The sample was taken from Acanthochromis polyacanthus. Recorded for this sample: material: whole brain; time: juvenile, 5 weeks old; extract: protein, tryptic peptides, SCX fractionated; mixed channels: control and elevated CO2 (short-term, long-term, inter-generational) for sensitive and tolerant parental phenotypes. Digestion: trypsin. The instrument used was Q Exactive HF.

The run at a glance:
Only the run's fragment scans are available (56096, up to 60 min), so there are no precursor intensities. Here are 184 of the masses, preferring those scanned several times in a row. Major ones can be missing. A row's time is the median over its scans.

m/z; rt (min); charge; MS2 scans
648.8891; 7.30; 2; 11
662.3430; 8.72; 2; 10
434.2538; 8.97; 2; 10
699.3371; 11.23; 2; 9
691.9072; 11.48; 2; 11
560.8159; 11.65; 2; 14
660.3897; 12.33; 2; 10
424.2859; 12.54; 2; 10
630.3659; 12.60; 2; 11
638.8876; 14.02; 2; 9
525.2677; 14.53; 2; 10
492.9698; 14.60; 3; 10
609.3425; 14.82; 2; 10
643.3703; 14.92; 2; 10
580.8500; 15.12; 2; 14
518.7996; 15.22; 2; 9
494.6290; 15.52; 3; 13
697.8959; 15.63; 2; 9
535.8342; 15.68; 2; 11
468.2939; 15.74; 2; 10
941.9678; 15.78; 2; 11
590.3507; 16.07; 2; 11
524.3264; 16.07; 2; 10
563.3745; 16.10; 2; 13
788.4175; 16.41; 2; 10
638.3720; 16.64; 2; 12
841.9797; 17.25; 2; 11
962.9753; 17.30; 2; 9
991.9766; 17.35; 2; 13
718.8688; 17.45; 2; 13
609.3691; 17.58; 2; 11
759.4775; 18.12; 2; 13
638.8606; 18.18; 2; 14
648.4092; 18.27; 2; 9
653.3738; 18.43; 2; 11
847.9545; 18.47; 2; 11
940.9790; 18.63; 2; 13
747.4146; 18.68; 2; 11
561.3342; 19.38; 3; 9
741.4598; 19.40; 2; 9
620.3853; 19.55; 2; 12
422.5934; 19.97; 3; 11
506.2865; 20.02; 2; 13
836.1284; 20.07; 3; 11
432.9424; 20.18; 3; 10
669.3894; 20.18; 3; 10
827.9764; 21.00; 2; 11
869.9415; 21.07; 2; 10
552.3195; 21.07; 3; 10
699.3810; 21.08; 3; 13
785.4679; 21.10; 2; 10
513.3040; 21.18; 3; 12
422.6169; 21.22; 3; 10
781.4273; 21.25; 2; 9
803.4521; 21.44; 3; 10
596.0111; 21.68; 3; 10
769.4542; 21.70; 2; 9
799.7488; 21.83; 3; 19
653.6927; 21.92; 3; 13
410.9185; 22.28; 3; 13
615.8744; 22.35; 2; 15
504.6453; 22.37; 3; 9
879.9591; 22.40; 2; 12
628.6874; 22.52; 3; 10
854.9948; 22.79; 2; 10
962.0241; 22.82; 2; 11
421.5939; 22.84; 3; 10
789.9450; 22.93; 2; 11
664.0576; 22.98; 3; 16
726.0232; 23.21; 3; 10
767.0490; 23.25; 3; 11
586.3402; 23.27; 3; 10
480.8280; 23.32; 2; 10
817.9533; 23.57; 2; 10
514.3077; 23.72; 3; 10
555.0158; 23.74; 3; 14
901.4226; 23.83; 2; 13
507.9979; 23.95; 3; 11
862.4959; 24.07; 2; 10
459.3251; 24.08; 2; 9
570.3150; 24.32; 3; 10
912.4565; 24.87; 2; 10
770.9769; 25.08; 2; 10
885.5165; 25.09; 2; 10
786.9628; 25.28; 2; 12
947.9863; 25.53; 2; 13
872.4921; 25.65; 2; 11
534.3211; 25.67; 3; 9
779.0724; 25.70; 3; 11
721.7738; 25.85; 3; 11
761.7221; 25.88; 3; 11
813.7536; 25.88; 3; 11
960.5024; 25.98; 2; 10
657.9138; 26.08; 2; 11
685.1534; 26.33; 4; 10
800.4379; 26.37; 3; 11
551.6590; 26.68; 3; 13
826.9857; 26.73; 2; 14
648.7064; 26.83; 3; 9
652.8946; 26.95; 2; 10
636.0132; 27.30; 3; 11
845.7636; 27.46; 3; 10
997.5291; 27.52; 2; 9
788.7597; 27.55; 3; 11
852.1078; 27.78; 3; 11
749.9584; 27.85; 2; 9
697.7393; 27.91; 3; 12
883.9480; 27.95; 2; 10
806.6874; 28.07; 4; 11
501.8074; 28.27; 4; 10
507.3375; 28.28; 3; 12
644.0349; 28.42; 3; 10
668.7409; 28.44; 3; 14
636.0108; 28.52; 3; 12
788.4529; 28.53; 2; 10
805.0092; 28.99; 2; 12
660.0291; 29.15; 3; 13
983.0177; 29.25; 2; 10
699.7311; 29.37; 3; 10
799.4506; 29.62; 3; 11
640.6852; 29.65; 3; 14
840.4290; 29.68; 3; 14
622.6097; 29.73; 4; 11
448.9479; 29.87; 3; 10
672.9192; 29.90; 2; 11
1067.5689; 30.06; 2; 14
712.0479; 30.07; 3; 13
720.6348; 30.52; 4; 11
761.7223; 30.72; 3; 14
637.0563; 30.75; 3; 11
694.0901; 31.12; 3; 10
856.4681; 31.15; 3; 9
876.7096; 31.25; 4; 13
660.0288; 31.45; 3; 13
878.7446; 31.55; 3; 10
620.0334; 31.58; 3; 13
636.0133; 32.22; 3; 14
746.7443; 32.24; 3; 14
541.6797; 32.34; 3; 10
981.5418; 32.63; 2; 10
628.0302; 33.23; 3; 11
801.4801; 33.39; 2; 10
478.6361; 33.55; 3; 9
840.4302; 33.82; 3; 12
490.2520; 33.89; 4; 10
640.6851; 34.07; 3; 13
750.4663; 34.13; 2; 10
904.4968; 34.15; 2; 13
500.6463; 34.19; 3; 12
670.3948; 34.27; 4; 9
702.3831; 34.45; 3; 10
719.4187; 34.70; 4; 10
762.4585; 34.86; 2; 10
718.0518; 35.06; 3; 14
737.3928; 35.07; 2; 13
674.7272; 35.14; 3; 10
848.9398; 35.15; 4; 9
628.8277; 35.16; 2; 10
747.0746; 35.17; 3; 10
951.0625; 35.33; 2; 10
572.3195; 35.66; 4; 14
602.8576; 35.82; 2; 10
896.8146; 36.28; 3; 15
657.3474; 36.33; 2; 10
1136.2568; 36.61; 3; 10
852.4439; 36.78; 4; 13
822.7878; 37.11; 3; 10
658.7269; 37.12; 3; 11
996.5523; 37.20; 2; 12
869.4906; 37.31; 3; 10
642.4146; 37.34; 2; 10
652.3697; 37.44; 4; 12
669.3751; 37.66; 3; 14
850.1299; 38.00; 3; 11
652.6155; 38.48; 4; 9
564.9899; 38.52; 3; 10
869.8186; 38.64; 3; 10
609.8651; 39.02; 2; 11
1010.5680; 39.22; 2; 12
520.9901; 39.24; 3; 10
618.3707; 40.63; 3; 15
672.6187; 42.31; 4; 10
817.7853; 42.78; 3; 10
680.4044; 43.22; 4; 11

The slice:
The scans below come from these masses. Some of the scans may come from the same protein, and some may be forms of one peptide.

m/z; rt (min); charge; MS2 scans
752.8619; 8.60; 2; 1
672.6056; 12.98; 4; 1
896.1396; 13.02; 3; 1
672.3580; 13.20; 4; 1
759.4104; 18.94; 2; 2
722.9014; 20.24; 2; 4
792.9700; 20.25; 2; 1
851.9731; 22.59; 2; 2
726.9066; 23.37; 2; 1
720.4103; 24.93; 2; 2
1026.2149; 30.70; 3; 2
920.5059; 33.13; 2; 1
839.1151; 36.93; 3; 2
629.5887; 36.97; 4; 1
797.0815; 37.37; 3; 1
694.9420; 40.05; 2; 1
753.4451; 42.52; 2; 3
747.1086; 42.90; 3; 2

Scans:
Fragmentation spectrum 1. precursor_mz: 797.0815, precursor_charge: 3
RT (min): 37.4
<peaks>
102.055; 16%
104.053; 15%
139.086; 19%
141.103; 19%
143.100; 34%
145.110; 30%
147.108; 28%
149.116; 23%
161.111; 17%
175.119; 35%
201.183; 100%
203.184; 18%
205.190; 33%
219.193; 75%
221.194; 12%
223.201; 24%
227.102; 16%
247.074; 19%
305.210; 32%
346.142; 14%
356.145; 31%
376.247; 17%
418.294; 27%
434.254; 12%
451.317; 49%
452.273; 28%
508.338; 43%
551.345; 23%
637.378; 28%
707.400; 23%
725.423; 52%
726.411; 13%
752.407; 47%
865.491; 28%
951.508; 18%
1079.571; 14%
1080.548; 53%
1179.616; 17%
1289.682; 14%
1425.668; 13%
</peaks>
Fragment matches:
y1 +K(itraq8) 451.317
y2 +G 508.338
y3 +E 637.378
y4 +D 752.407
y5 +I 865.491
y7 +DV 1079.571
b1 +(itraq8)-F 452.273
b2 +V 551.345
b6 951.508
b7 +E 1080.548
b8 +V 1179.616
b10 +MD 1425.668
b4-H2O 707.400
int. VMD 346.142
int. PEE 356.145
imm. E 102.055
imm. M 104.053
intact tag 305.210
Leading candidate: (itraq8)-FVSSPEEVMDVIDEGK(itraq8)
ID confidence: 99%
Also possible: nothing close

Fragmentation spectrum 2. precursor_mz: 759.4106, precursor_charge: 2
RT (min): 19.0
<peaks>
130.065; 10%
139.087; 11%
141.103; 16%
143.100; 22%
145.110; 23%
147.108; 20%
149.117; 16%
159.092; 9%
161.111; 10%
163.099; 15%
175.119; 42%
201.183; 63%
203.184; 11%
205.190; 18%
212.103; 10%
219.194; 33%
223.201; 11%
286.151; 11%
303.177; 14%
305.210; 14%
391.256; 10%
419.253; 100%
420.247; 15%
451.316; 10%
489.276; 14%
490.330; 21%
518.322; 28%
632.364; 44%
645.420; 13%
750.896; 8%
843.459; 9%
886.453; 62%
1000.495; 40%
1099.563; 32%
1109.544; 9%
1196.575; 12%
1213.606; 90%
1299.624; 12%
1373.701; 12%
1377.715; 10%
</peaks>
Fragment matches:
y1 +R 175.119
y3 +GA 303.177
y5 +SV 489.276
y8 +PNW 886.453
y9 +N 1000.495
y10 +V 1099.563
b1 +(itraq8)-N 419.253
b2 +V 518.322
b3 +N 632.364
b5 +PN 843.459
y3-NH3 286.151
a1 391.256
a2 490.330
prec-NH3²⁺ 750.896
int. NP 212.103
imm. W 159.092
intact tag 305.210
Leading candidate: (itraq8)-NVNPNWSVGAR
ID confidence: 99%
Also possible: nothing close

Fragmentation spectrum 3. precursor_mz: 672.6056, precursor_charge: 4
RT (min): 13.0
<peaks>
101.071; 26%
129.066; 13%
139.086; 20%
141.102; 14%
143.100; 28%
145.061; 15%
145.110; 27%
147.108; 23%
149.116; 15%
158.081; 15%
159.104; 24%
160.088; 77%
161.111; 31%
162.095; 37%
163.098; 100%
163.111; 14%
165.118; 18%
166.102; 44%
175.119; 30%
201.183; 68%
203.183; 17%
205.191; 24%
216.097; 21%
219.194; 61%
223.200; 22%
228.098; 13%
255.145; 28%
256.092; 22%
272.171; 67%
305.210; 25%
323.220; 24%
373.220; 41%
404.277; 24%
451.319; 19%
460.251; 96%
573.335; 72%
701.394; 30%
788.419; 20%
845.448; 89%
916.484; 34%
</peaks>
Fragment matches:
y1 +R 175.119
y2 +P 272.171
y3 +T 373.220
y4 +S 460.251
y5 +L 573.335
y6 +Q 701.394
y7 +S 788.419
y8 +G 845.448
y9 +A 916.484
y2-NH3 255.145
int. GSA 216.097
imm. Q 101.071
Leading candidate: (itraq8)-SK(itraq8)SPSSTGSAN(deam)GTAGSQLSTPR
ID confidence: 70%
Also possible: none of these (30%)

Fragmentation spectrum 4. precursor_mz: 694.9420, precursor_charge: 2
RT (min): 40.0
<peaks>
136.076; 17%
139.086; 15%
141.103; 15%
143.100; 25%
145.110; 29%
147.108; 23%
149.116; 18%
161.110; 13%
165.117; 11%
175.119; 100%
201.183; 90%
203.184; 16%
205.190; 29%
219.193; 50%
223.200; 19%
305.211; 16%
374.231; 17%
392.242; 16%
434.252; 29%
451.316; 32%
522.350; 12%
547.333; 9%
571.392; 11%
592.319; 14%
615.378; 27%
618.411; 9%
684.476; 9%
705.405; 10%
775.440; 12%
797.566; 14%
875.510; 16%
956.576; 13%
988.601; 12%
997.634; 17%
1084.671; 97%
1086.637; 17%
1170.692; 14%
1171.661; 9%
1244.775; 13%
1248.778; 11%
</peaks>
Fragment matches:
y1 +R 175.119
y5 571.392
y6 +L 684.476
y7 +I 797.566
y9 +AE 997.634
b1 +(itraq8)-S 392.242
b3 +AE 592.319
b4 +I 705.405
b6 +LG 875.510
b7 +L 988.601
intact tag 305.211
Leading candidate: (itraq8)-SAEILGLLLR
ID confidence: 99%
Also possible: nothing close

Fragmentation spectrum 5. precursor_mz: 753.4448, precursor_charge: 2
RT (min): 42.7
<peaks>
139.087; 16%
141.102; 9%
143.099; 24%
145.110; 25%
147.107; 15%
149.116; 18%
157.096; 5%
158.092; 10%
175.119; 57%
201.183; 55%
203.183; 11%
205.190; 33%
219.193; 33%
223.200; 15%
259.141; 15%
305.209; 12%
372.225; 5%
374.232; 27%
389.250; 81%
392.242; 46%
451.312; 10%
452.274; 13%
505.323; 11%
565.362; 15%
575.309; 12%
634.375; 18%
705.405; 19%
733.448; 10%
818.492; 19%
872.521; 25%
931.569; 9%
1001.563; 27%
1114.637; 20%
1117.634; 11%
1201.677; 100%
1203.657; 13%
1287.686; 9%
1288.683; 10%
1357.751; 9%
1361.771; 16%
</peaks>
Fragment matches:
y1 +R 175.119
y3 +LT 389.250
y5 +AD 575.309
y8 +ALL 872.521
y9 +E 1001.563
y10 +I 1114.637
b1 +(itraq8)-S 392.242
b2 +I 505.323
b3 +E 634.375
b4 +A 705.405
b5 +L 818.492
b6 +L 931.569
b8 +AD 1117.634
y1-NH3 158.092
y2-NH3 259.141
y3-NH3 372.225
intact tag 305.209
Leading candidate: (itraq8)-SIEALLADLTR
ID confidence: 99%
Also possible: nothing close

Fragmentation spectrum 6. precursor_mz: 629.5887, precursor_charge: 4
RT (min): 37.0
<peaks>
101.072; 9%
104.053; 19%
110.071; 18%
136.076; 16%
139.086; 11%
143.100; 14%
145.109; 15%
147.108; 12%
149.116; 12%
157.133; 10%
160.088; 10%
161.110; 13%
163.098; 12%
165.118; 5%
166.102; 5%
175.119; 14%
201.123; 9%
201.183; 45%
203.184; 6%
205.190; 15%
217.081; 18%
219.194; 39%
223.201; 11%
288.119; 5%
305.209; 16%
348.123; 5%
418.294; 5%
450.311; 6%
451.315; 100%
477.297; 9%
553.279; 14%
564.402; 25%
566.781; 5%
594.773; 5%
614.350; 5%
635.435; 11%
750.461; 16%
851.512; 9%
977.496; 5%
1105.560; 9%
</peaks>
Fragment matches:
y1 +K(itraq8) 451.315
y2 +I 564.402
y3 +A 635.435
y4 +D 750.461
y5 +T 851.512
b2 +(itraq8)-TA 477.297
b3 +H 614.350
b6 +SFE 977.496
b7 +Q 1105.560
b7²⁺ 553.279
int. TD 217.081
int. TDA 288.119
int. MTD 348.123
imm. Q 101.072
imm. M 104.053
imm. H 110.071
intact tag 305.209
Leading candidate: (itraq8)-TAHSFEQVMTDITDAIK(itraq8)
ID confidence: 99%
Also possible: nothing close

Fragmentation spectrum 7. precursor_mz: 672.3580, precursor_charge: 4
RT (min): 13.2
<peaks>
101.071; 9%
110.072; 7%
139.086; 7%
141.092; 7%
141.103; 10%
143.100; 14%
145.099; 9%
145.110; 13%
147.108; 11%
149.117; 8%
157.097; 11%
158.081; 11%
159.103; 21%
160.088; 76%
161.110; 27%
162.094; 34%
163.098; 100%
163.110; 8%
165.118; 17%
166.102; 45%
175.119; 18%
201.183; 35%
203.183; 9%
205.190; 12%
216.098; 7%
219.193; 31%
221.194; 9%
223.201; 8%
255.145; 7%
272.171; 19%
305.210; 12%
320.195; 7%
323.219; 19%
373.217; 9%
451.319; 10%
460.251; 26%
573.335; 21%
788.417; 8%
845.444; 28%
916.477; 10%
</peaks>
Fragment matches:
y1 +R 175.119
y2 +P 272.171
y3 +T 373.217
y4 +S 460.251
y5 +L 573.335
y7 +SQ 788.417
y8 +G 845.444
y9 +A 916.477
y2-NH3 255.145
imm. Q 101.071
intact tag 305.210
Leading candidate: (itraq8)-SK(itraq8)SPSSTGSANGTAGSQLSTPR
ID confidence: 90%
Also possible: nothing close

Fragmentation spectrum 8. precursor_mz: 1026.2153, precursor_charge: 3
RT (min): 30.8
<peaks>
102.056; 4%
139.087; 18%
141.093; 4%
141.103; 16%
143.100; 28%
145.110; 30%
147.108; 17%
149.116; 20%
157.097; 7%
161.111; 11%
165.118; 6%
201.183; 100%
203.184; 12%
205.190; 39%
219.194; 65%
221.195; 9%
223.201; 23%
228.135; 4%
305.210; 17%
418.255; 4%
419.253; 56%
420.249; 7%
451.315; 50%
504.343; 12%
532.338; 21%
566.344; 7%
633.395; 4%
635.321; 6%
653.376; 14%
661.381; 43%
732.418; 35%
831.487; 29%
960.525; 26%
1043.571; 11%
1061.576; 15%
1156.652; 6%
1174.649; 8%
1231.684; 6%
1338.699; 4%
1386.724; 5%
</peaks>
Fragment matches: none
Leading candidate: none found

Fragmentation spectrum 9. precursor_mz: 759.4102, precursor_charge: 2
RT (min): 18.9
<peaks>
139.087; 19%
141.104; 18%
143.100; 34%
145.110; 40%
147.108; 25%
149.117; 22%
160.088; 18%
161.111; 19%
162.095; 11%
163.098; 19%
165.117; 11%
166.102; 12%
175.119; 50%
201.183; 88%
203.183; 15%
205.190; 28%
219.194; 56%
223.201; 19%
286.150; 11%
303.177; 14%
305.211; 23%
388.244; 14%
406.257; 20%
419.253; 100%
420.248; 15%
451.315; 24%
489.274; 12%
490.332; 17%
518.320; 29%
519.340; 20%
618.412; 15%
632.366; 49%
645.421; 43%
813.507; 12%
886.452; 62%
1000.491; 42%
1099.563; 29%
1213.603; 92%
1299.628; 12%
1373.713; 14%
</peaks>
Same precursor as scan 2 and at about the same time. The peaks in common include that scan's b2, b3, y1, y3, y5, y8, y9 and y10.
Fragment matches:
y1 +R 175.119
y3 +GA 303.177
y5 +SV 489.274
y8 +PNW 886.452
y9 +N 1000.491
y10 +V 1099.563
b1 +(itraq8)-N 419.253
b2 +V 518.320
b3 +N 632.366
y3-NH3 286.150
a2 490.332
intact tag 305.211
Leading candidate: (itraq8)-NVNPNWSVGAR
ID confidence: 99%
Also possible: nothing close

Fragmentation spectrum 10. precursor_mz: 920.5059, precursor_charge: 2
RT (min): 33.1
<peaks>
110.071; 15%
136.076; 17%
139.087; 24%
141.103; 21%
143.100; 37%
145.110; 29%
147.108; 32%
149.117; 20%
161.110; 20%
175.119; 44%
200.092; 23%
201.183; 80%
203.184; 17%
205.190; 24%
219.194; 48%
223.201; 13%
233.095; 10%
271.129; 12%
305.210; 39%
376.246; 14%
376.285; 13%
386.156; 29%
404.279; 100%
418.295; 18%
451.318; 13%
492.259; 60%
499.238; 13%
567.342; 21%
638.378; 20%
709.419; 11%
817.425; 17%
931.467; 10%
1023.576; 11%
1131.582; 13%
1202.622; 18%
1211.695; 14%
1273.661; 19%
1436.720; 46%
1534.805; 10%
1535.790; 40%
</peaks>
Fragment matches:
y1 +R 175.119
y4 +VSM 492.259
y7 +PLD 817.425
y8 +N 931.467
y10 +SL 1131.582
y11 +A 1202.622
y12 +A 1273.661
y13 +Y 1436.720
b1 +(itraq8)-V 404.279
b2 +Y 567.342
b3 +A 638.378
b4 +A 709.419
b7 +SLN 1023.576
a1 376.285
imm. Y 136.076
intact tag 305.210
Leading candidate: (itraq8)-VYAASLNPLDVSMR
ID confidence: 90%
Also possible: nothing close

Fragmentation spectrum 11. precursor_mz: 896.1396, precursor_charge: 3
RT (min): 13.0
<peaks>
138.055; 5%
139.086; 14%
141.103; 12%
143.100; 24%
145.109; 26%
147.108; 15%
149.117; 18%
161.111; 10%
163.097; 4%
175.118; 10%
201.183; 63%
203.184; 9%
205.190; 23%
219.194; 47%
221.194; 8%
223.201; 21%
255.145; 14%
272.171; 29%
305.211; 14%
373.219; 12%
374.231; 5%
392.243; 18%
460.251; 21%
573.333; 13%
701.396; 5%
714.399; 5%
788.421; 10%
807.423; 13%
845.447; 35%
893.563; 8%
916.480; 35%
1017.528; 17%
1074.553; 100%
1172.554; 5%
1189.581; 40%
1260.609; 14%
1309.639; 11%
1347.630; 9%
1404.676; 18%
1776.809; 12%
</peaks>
The same neutral mass as scan 7, in a different charge state and at about the same time. The peaks in common include that scan's y1, y2, y3, y4, y5, y7, y8 and y9.
Fragment matches:
y1 +R 175.118
y2 +P 272.171
y3 +T 373.219
y4 +S 460.251
y5 +L 573.333
y6 +Q 701.396
y7 +S 788.421
y8 +G 845.447
y9 +A 916.480
y10 +T 1017.528
y11 +G 1074.553
b1 +(itraq8)-S 392.243
b9²⁺ 714.399
y2-NH3 255.145
b3-H2O 893.563
intact tag 305.211
Leading candidate: (itraq8)-SK(itraq8)SPSSTGSANGTAGSQLSTPR
ID confidence: 99%
Also possible: nothing close

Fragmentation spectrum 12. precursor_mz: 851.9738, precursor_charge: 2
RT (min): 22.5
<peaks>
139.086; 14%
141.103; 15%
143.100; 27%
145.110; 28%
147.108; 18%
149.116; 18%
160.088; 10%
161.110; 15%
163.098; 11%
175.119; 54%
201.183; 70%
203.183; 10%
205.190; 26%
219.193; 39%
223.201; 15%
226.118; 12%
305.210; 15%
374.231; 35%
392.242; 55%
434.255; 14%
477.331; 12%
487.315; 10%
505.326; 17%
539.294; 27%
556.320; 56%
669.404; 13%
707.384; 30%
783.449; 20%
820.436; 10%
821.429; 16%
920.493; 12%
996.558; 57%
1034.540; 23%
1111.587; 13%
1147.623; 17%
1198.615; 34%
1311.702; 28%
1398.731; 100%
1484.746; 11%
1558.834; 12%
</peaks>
Fragment matches:
y1 +R 175.119
y5 556.320
y6 +L 669.404
y7 +N 783.449
y9 +NV 996.558
y10 +D 1111.587
y11 +S 1198.615
y12 +L 1311.702
b1 +(itraq8)-S 392.242
b2 +L 505.326
b4 +SD 707.384
b5 +N 821.429
b6 +V 920.493
b7 +N 1034.540
b8 +L 1147.623
y5-NH3 539.294
b2-H2O 487.315
a2 477.331
int. PQ 226.118
intact tag 305.210
Leading candidate: (itraq8)-SLSDNVNLPQGVR
ID confidence: 99%
Also possible: nothing close

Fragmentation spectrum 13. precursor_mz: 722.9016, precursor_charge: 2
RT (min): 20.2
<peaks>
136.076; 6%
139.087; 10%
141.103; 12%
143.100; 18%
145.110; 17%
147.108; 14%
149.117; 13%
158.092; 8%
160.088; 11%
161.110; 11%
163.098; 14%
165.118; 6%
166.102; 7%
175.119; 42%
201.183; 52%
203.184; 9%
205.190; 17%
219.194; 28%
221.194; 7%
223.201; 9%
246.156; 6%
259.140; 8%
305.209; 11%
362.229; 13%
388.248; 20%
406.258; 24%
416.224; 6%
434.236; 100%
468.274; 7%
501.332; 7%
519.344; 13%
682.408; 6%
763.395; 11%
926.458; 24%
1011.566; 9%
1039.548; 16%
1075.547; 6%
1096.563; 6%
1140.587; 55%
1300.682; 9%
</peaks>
Fragment matches:
y1 +R 175.119
y4 +GTT 434.236
y7 +TID 763.395
y8 +Y 926.458
y9 +I 1039.548
b1 +(itraq8)-T 406.258
b2 +I 519.344
b3 +Y 682.408
b6 +TID 1011.566
y1-NH3 158.092
y2-NH3 259.140
y4-H2O 416.224
b2-H2O 501.332
imm. Y 136.076
Leading candidate: (itraq8)-TIYTIDGTTR
ID confidence: 99%
Also possible: nothing close

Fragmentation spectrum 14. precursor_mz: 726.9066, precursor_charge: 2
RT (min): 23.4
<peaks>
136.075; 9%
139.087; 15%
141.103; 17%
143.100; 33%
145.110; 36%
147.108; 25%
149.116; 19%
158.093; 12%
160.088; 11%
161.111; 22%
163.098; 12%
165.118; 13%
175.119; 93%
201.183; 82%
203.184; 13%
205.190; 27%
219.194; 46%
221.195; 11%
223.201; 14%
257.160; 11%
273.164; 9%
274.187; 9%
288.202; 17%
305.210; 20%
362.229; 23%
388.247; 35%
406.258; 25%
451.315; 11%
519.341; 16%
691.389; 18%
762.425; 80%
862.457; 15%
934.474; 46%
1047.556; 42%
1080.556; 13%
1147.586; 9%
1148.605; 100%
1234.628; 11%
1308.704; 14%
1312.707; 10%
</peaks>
Fragment matches:
y1 +R 175.119
y2 +V 274.187
y7 762.425
y9 +GD 934.474
y10 +L 1047.556
b1 +(itraq8)-T 406.258
b2 +L 519.341
b4 +GD 691.389
b6 +GN 862.457
b8 +FA 1080.556
y1-NH3 158.093
y2-NH3 257.160
intact tag 305.210
Leading candidate: (itraq8)-TLGDGNFAVVR
ID confidence: 99%
Also possible: nothing close

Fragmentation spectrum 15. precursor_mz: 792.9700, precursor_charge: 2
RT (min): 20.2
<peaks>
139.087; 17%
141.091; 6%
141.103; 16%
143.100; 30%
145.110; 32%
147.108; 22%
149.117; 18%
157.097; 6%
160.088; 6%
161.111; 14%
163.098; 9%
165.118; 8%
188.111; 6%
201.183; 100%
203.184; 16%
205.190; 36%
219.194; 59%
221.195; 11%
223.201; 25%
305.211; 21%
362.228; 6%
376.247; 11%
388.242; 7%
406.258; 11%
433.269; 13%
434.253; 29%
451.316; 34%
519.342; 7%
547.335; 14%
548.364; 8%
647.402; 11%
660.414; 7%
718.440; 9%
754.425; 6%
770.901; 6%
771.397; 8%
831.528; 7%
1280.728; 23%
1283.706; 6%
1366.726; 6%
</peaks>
Fragment matches:
y1 +K(itraq8) 451.316
y4 +SSE 754.425
y5²⁺ +L 434.253
b1 +(itraq8)-T 406.258
b2 +L 519.342
b3 +Q 647.402
b4 +A 718.440
b5 +L 831.528
intact tag 305.211
Leading candidate: (itraq8)-TLQALSSEK(itraq8)
ID confidence: 99%
Also possible: nothing close

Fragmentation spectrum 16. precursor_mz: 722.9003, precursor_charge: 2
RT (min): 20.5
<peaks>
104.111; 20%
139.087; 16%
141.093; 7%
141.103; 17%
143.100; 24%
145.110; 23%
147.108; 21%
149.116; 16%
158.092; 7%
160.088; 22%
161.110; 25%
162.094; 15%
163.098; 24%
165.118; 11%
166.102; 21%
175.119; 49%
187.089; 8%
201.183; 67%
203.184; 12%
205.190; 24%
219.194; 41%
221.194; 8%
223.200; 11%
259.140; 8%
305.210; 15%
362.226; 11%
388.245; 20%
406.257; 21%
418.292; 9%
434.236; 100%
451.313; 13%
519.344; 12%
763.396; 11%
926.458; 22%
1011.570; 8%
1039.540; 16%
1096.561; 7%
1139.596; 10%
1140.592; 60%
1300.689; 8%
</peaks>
The same precursor as scan 13 and at about the same time. Shared peaks include that scan's b1, b2, b6, y1, y4, y7, y8 and y9.
Fragment matches:
y1 +R 175.119
y4 +GTT 434.236
y7 +TID 763.396
y8 +Y 926.458
y9 +I 1039.540
b1 +(itraq8)-T 406.257
b2 +I 519.344
b6 1011.570
y1-NH3 158.092
y2-NH3 259.140
intact tag 305.210
Leading candidate: (itraq8)-TIYTIDGTTR
ID confidence: 99%
Also possible: nothing close

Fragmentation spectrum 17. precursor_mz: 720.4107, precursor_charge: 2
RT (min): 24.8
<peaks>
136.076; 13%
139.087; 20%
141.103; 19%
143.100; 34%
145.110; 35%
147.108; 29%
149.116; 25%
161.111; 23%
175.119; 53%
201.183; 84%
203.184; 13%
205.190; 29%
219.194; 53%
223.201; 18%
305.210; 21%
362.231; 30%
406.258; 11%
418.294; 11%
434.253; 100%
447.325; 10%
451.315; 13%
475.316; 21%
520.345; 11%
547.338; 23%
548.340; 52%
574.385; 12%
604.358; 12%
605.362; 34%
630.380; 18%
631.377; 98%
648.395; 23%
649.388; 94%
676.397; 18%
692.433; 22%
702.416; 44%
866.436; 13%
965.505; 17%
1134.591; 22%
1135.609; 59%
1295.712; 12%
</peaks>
Fragment matches:
y1 +R 175.119
y7 866.436
y8 +V 965.505
b1 +(itraq8)-G 362.231
b2 +I 475.316
b3 +V 574.385
a2 447.325
imm. Y 136.076
intact tag 305.210
Leading candidate: (itraq8)-GIVYAISQER
ID confidence: 90%
Also possible: nothing close

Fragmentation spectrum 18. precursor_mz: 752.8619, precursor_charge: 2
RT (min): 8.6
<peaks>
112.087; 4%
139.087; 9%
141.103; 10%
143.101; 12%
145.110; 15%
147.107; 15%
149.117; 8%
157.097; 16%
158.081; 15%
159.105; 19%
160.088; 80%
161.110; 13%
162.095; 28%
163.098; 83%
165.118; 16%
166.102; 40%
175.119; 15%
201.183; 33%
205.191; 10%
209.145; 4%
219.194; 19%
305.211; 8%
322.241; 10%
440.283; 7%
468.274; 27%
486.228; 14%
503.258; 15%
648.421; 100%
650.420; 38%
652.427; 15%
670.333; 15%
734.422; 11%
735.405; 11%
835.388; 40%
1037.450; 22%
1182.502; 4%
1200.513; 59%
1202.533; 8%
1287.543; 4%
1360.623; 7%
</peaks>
Fragment matches:
y1 +R 175.119
y5 503.258
y9 835.388
y11 +SD 1037.450
b1 +(itraq8)-Y 468.274
b3 +SD 670.333
y5-NH3 486.228
a1 440.283
imm. R-NH3 112.087
intact tag 305.211
Leading candidate: (itraq8)-YSDSSSAPSGSR
ID confidence: 90%
Also possible: nothing close

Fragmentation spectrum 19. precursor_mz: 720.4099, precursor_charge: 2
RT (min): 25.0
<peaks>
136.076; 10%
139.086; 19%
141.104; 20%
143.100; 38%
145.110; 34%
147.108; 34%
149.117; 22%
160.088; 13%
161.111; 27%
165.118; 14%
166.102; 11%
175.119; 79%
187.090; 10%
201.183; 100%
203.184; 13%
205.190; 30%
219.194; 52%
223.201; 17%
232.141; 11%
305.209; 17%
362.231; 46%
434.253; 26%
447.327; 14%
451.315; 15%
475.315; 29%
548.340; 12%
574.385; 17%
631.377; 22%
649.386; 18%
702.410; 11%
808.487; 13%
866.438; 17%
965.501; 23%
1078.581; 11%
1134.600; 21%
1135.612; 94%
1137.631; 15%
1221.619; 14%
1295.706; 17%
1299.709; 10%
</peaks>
The same precursor as scan 17 and at about the same time. Shared peaks include that scan's b1, b2, b3, y1, y7 and y8.
Fragment matches:
y1 +R 175.119
y7 866.438
y8 +V 965.501
y9 +I 1078.581
b1 +(itraq8)-G 362.231
b2 +I 475.315
b3 +V 574.385
b5 +YA 808.487
a2 447.327
imm. Y 136.076
intact tag 305.209
Leading candidate: (itraq8)-GIVYAISQER
ID confidence: 99%
Also possible: nothing close

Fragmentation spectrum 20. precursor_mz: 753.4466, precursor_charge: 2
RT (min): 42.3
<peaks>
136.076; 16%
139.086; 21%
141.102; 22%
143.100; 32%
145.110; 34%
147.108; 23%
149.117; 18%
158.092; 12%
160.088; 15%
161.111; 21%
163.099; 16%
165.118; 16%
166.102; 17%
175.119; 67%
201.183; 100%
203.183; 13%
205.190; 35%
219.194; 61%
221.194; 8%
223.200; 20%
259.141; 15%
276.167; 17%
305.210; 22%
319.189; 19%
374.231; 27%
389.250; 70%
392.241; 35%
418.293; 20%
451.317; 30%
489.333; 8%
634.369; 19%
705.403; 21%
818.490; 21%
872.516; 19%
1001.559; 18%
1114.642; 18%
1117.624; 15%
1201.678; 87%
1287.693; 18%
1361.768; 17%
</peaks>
Same precursor as scan 5 and at about the same time. Shared peaks include that scan's b4, b5, b8, y1, y3, y8, y9 and y10.
Fragment matches:
y1 +R 175.119
y2 +T 276.167
y3 +L 389.250
y8 872.516
y9 +E 1001.559
y10 +I 1114.642
b1 +(itraq8)-S 392.241
b3 +IE 634.369
b4 +A 705.403
b5 +L 818.490
b8 +LAD 1117.624
y1-NH3 158.092
y2-NH3 259.141
intact tag 305.210
Leading candidate: (itraq8)-SIEALLADLTR
ID confidence: 99%
Also possible: nothing close

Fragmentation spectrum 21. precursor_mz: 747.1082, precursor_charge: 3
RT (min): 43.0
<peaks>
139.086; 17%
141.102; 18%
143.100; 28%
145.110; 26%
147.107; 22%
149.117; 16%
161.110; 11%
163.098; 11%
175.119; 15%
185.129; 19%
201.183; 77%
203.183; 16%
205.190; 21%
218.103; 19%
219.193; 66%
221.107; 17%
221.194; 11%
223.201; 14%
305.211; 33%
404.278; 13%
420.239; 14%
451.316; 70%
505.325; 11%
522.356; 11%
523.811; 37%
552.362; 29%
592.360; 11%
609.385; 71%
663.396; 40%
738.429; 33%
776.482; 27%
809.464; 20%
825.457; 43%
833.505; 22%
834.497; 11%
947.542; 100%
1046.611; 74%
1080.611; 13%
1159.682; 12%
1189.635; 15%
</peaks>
Fragment matches:
y1 +K(itraq8) 451.316
y2 +T 552.362
y3 +G 609.385
y4 +E 738.429
y5 +A 809.464
y8 +SAL 1080.611
b2 +(itraq8)-SL 505.325
b3 +S 592.360
b4 +A 663.396
b5 +L 776.482
b6 +G 833.505
b7 +N 947.542
b8 +V 1046.611
b9 +I 1159.682
int. AL 185.129
intact tag 305.211
Leading candidate: (itraq8)-SLSALGNVISALAEGTK(itraq8)
ID confidence: 45%
Also possible: (itraq8)-SLSALGNVIAALSEGTK(itraq8) (45%)

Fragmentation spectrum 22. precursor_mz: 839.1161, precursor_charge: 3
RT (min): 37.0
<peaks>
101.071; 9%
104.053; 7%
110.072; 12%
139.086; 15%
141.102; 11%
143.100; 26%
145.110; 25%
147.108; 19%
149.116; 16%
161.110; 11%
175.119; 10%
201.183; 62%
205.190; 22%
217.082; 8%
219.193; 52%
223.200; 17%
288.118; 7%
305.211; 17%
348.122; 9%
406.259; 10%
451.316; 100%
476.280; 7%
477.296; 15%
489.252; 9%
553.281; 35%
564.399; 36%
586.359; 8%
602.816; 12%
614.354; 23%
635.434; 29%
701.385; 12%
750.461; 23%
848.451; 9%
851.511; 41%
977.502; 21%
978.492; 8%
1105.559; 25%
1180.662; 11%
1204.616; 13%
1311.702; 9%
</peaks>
The same neutral mass as scan 6, at another charge and at about the same time. The peaks in common include that scan's b6, b7, b7²⁺, y1, y2, y3, y4 and y5.
Fragment matches:
y1 +K(itraq8) 451.316
y2 +I 564.399
y3 +A 635.434
y4 +D 750.461
y5 +T 851.511
y8 +TDI 1180.662
y9 +M 1311.702
b1 +(itraq8)-T 406.259
b2 +A 477.296
b3 +H 614.354
b4 +S 701.385
b5 +F 848.451
b6 +E 977.502
b6²⁺ 489.252
b7 +Q 1105.559
b7²⁺ 553.281
b8 +V 1204.616
b8²⁺ 602.816
a3 586.359
int. TD 217.082
int. TDA 288.118
int. MTD 348.122
imm. Q 101.071
imm. M 104.053
imm. H 110.072
intact tag 305.211
Leading candidate: (itraq8)-TAHSFEQVMTDITDAIK(itraq8)
ID confidence: 99%
Also possible: nothing close

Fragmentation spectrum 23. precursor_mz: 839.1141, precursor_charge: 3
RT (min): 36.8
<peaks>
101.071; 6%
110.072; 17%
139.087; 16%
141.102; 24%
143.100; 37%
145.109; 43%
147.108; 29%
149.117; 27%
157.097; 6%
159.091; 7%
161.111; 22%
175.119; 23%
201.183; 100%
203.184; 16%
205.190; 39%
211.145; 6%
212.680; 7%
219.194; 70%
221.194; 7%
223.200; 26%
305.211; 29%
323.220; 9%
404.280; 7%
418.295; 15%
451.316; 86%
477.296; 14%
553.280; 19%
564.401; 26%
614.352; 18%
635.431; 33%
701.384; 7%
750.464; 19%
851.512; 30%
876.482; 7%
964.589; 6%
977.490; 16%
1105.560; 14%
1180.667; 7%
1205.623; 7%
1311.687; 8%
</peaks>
Same neutral mass as scan 6, in a different charge state and at about the same time. Recurring here: scan 6's b6, b7, b7²⁺, y1, y2, y3, y4 and y5.
Fragment matches:
y1 +K(itraq8) 451.316
y2 +I 564.401
y3 +A 635.431
y4 +D 750.464
y5 +T 851.512
y6 +I 964.589
y8 +TD 1180.667
b2 +(itraq8)-TA 477.296
b3 +H 614.352
b4 +S 701.384
b6 +FE 977.490
b7 +Q 1105.560
b7²⁺ 553.280
imm. Q 101.071
imm. H 110.072
intact tag 305.211
Leading candidate: (itraq8)-TAHSFEQVMTDITDAIK(itraq8)
ID confidence: 99%
Also possible: nothing close

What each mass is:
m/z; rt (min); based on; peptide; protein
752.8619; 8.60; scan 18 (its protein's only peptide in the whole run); (itraq8)-YSDSSSAPSGSR; IQ motif and Sec7 domain ArfGEF 2b (A0A3Q1EJX0) (rests on one peptide)
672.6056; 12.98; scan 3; (itraq8)-SK(itraq8)SPSSTGSAN(deam)GTAGSQLSTPR (uncertain); Serine/threonine-protein kinase DCLK2 (A0A3Q1GPN1), if the peptide is right
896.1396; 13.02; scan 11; (itraq8)-SK(itraq8)SPSSTGSANGTAGSQLSTPR; Serine/threonine-protein kinase DCLK2 (A0A3Q1GPN1)
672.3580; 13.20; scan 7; (itraq8)-SK(itraq8)SPSSTGSANGTAGSQLSTPR; Serine/threonine-protein kinase DCLK2 (A0A3Q1GPN1)
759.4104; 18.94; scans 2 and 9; (itraq8)-NVNPNWSVGAR; Serine/threonine-protein kinase DCLK2 (A0A3Q1GPN1)
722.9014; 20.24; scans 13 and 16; (itraq8)-TIYTIDGTTR; Serine/threonine-protein kinase DCLK2 (A0A3Q1GPN1)
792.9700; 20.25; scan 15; (itraq8)-TLQALSSEK(itraq8); Serine/threonine-protein kinase DCLK2 (A0A3Q1GPN1)
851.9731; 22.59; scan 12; (itraq8)-SLSDNVNLPQGVR; Serine/threonine-protein kinase DCLK2 (A0A3Q1GPN1)
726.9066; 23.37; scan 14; (itraq8)-TLGDGNFAVVR; Serine/threonine-protein kinase DCLK2 (A0A3Q1GPN1)
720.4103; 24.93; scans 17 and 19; (itraq8)-GIVYAISQER; Serine/threonine-protein kinase DCLK2 (A0A3Q1GPN1)
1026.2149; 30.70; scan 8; unknown; -
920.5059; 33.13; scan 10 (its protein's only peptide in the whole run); (itraq8)-VYAASLNPLDVSMR; NAD(P)H oxidoreductase RTN4IP1, mitochondrial (A0A3Q1F582) (rests on one peptide)
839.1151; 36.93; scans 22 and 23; (itraq8)-TAHSFEQVMTDITDAIK(itraq8); Serine/threonine-protein kinase DCLK2 (A0A3Q1GPN1)
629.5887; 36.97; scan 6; (itraq8)-TAHSFEQVMTDITDAIK(itraq8); Serine/threonine-protein kinase DCLK2 (A0A3Q1GPN1)
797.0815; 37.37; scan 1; (itraq8)-FVSSPEEVMDVIDEGK(itraq8); Kinesin-like protein (A0A3Q1FR06)
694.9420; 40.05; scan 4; (itraq8)-SAEILGLLLR; Kinesin-like protein (A0A3Q1FR06)
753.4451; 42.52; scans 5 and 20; (itraq8)-SIEALLADLTR; Serine/threonine-protein kinase DCLK2 (A0A3Q1GPN1)
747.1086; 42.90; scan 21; (itraq8)-SLSALGNVISALAEGTK(itraq8) (only a guess); a variant or close relative of Kinesin-like protein (A0A3Q1GCI7), if the peptide is right

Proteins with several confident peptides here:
- Scans 1 and 4: 2 peptides of Kinesin-like protein (A0A3Q1FR06). These scans cover residues 174-189 and 545-554 of its 974 residues.
- Scans 2, 5, 6, 7, 9, 11, 12, 13, 14, 15, 16, 17, 19, 20, 22 and 23: 9 peptides of Serine/threonine-protein kinase DCLK2 (A0A3Q1GPN1). These scans cover residues 41-49, 66-75, 78-111, 140-150, 204-220, 300-321 and 392-402 of its 747 residues. Scan 3 may belong here too.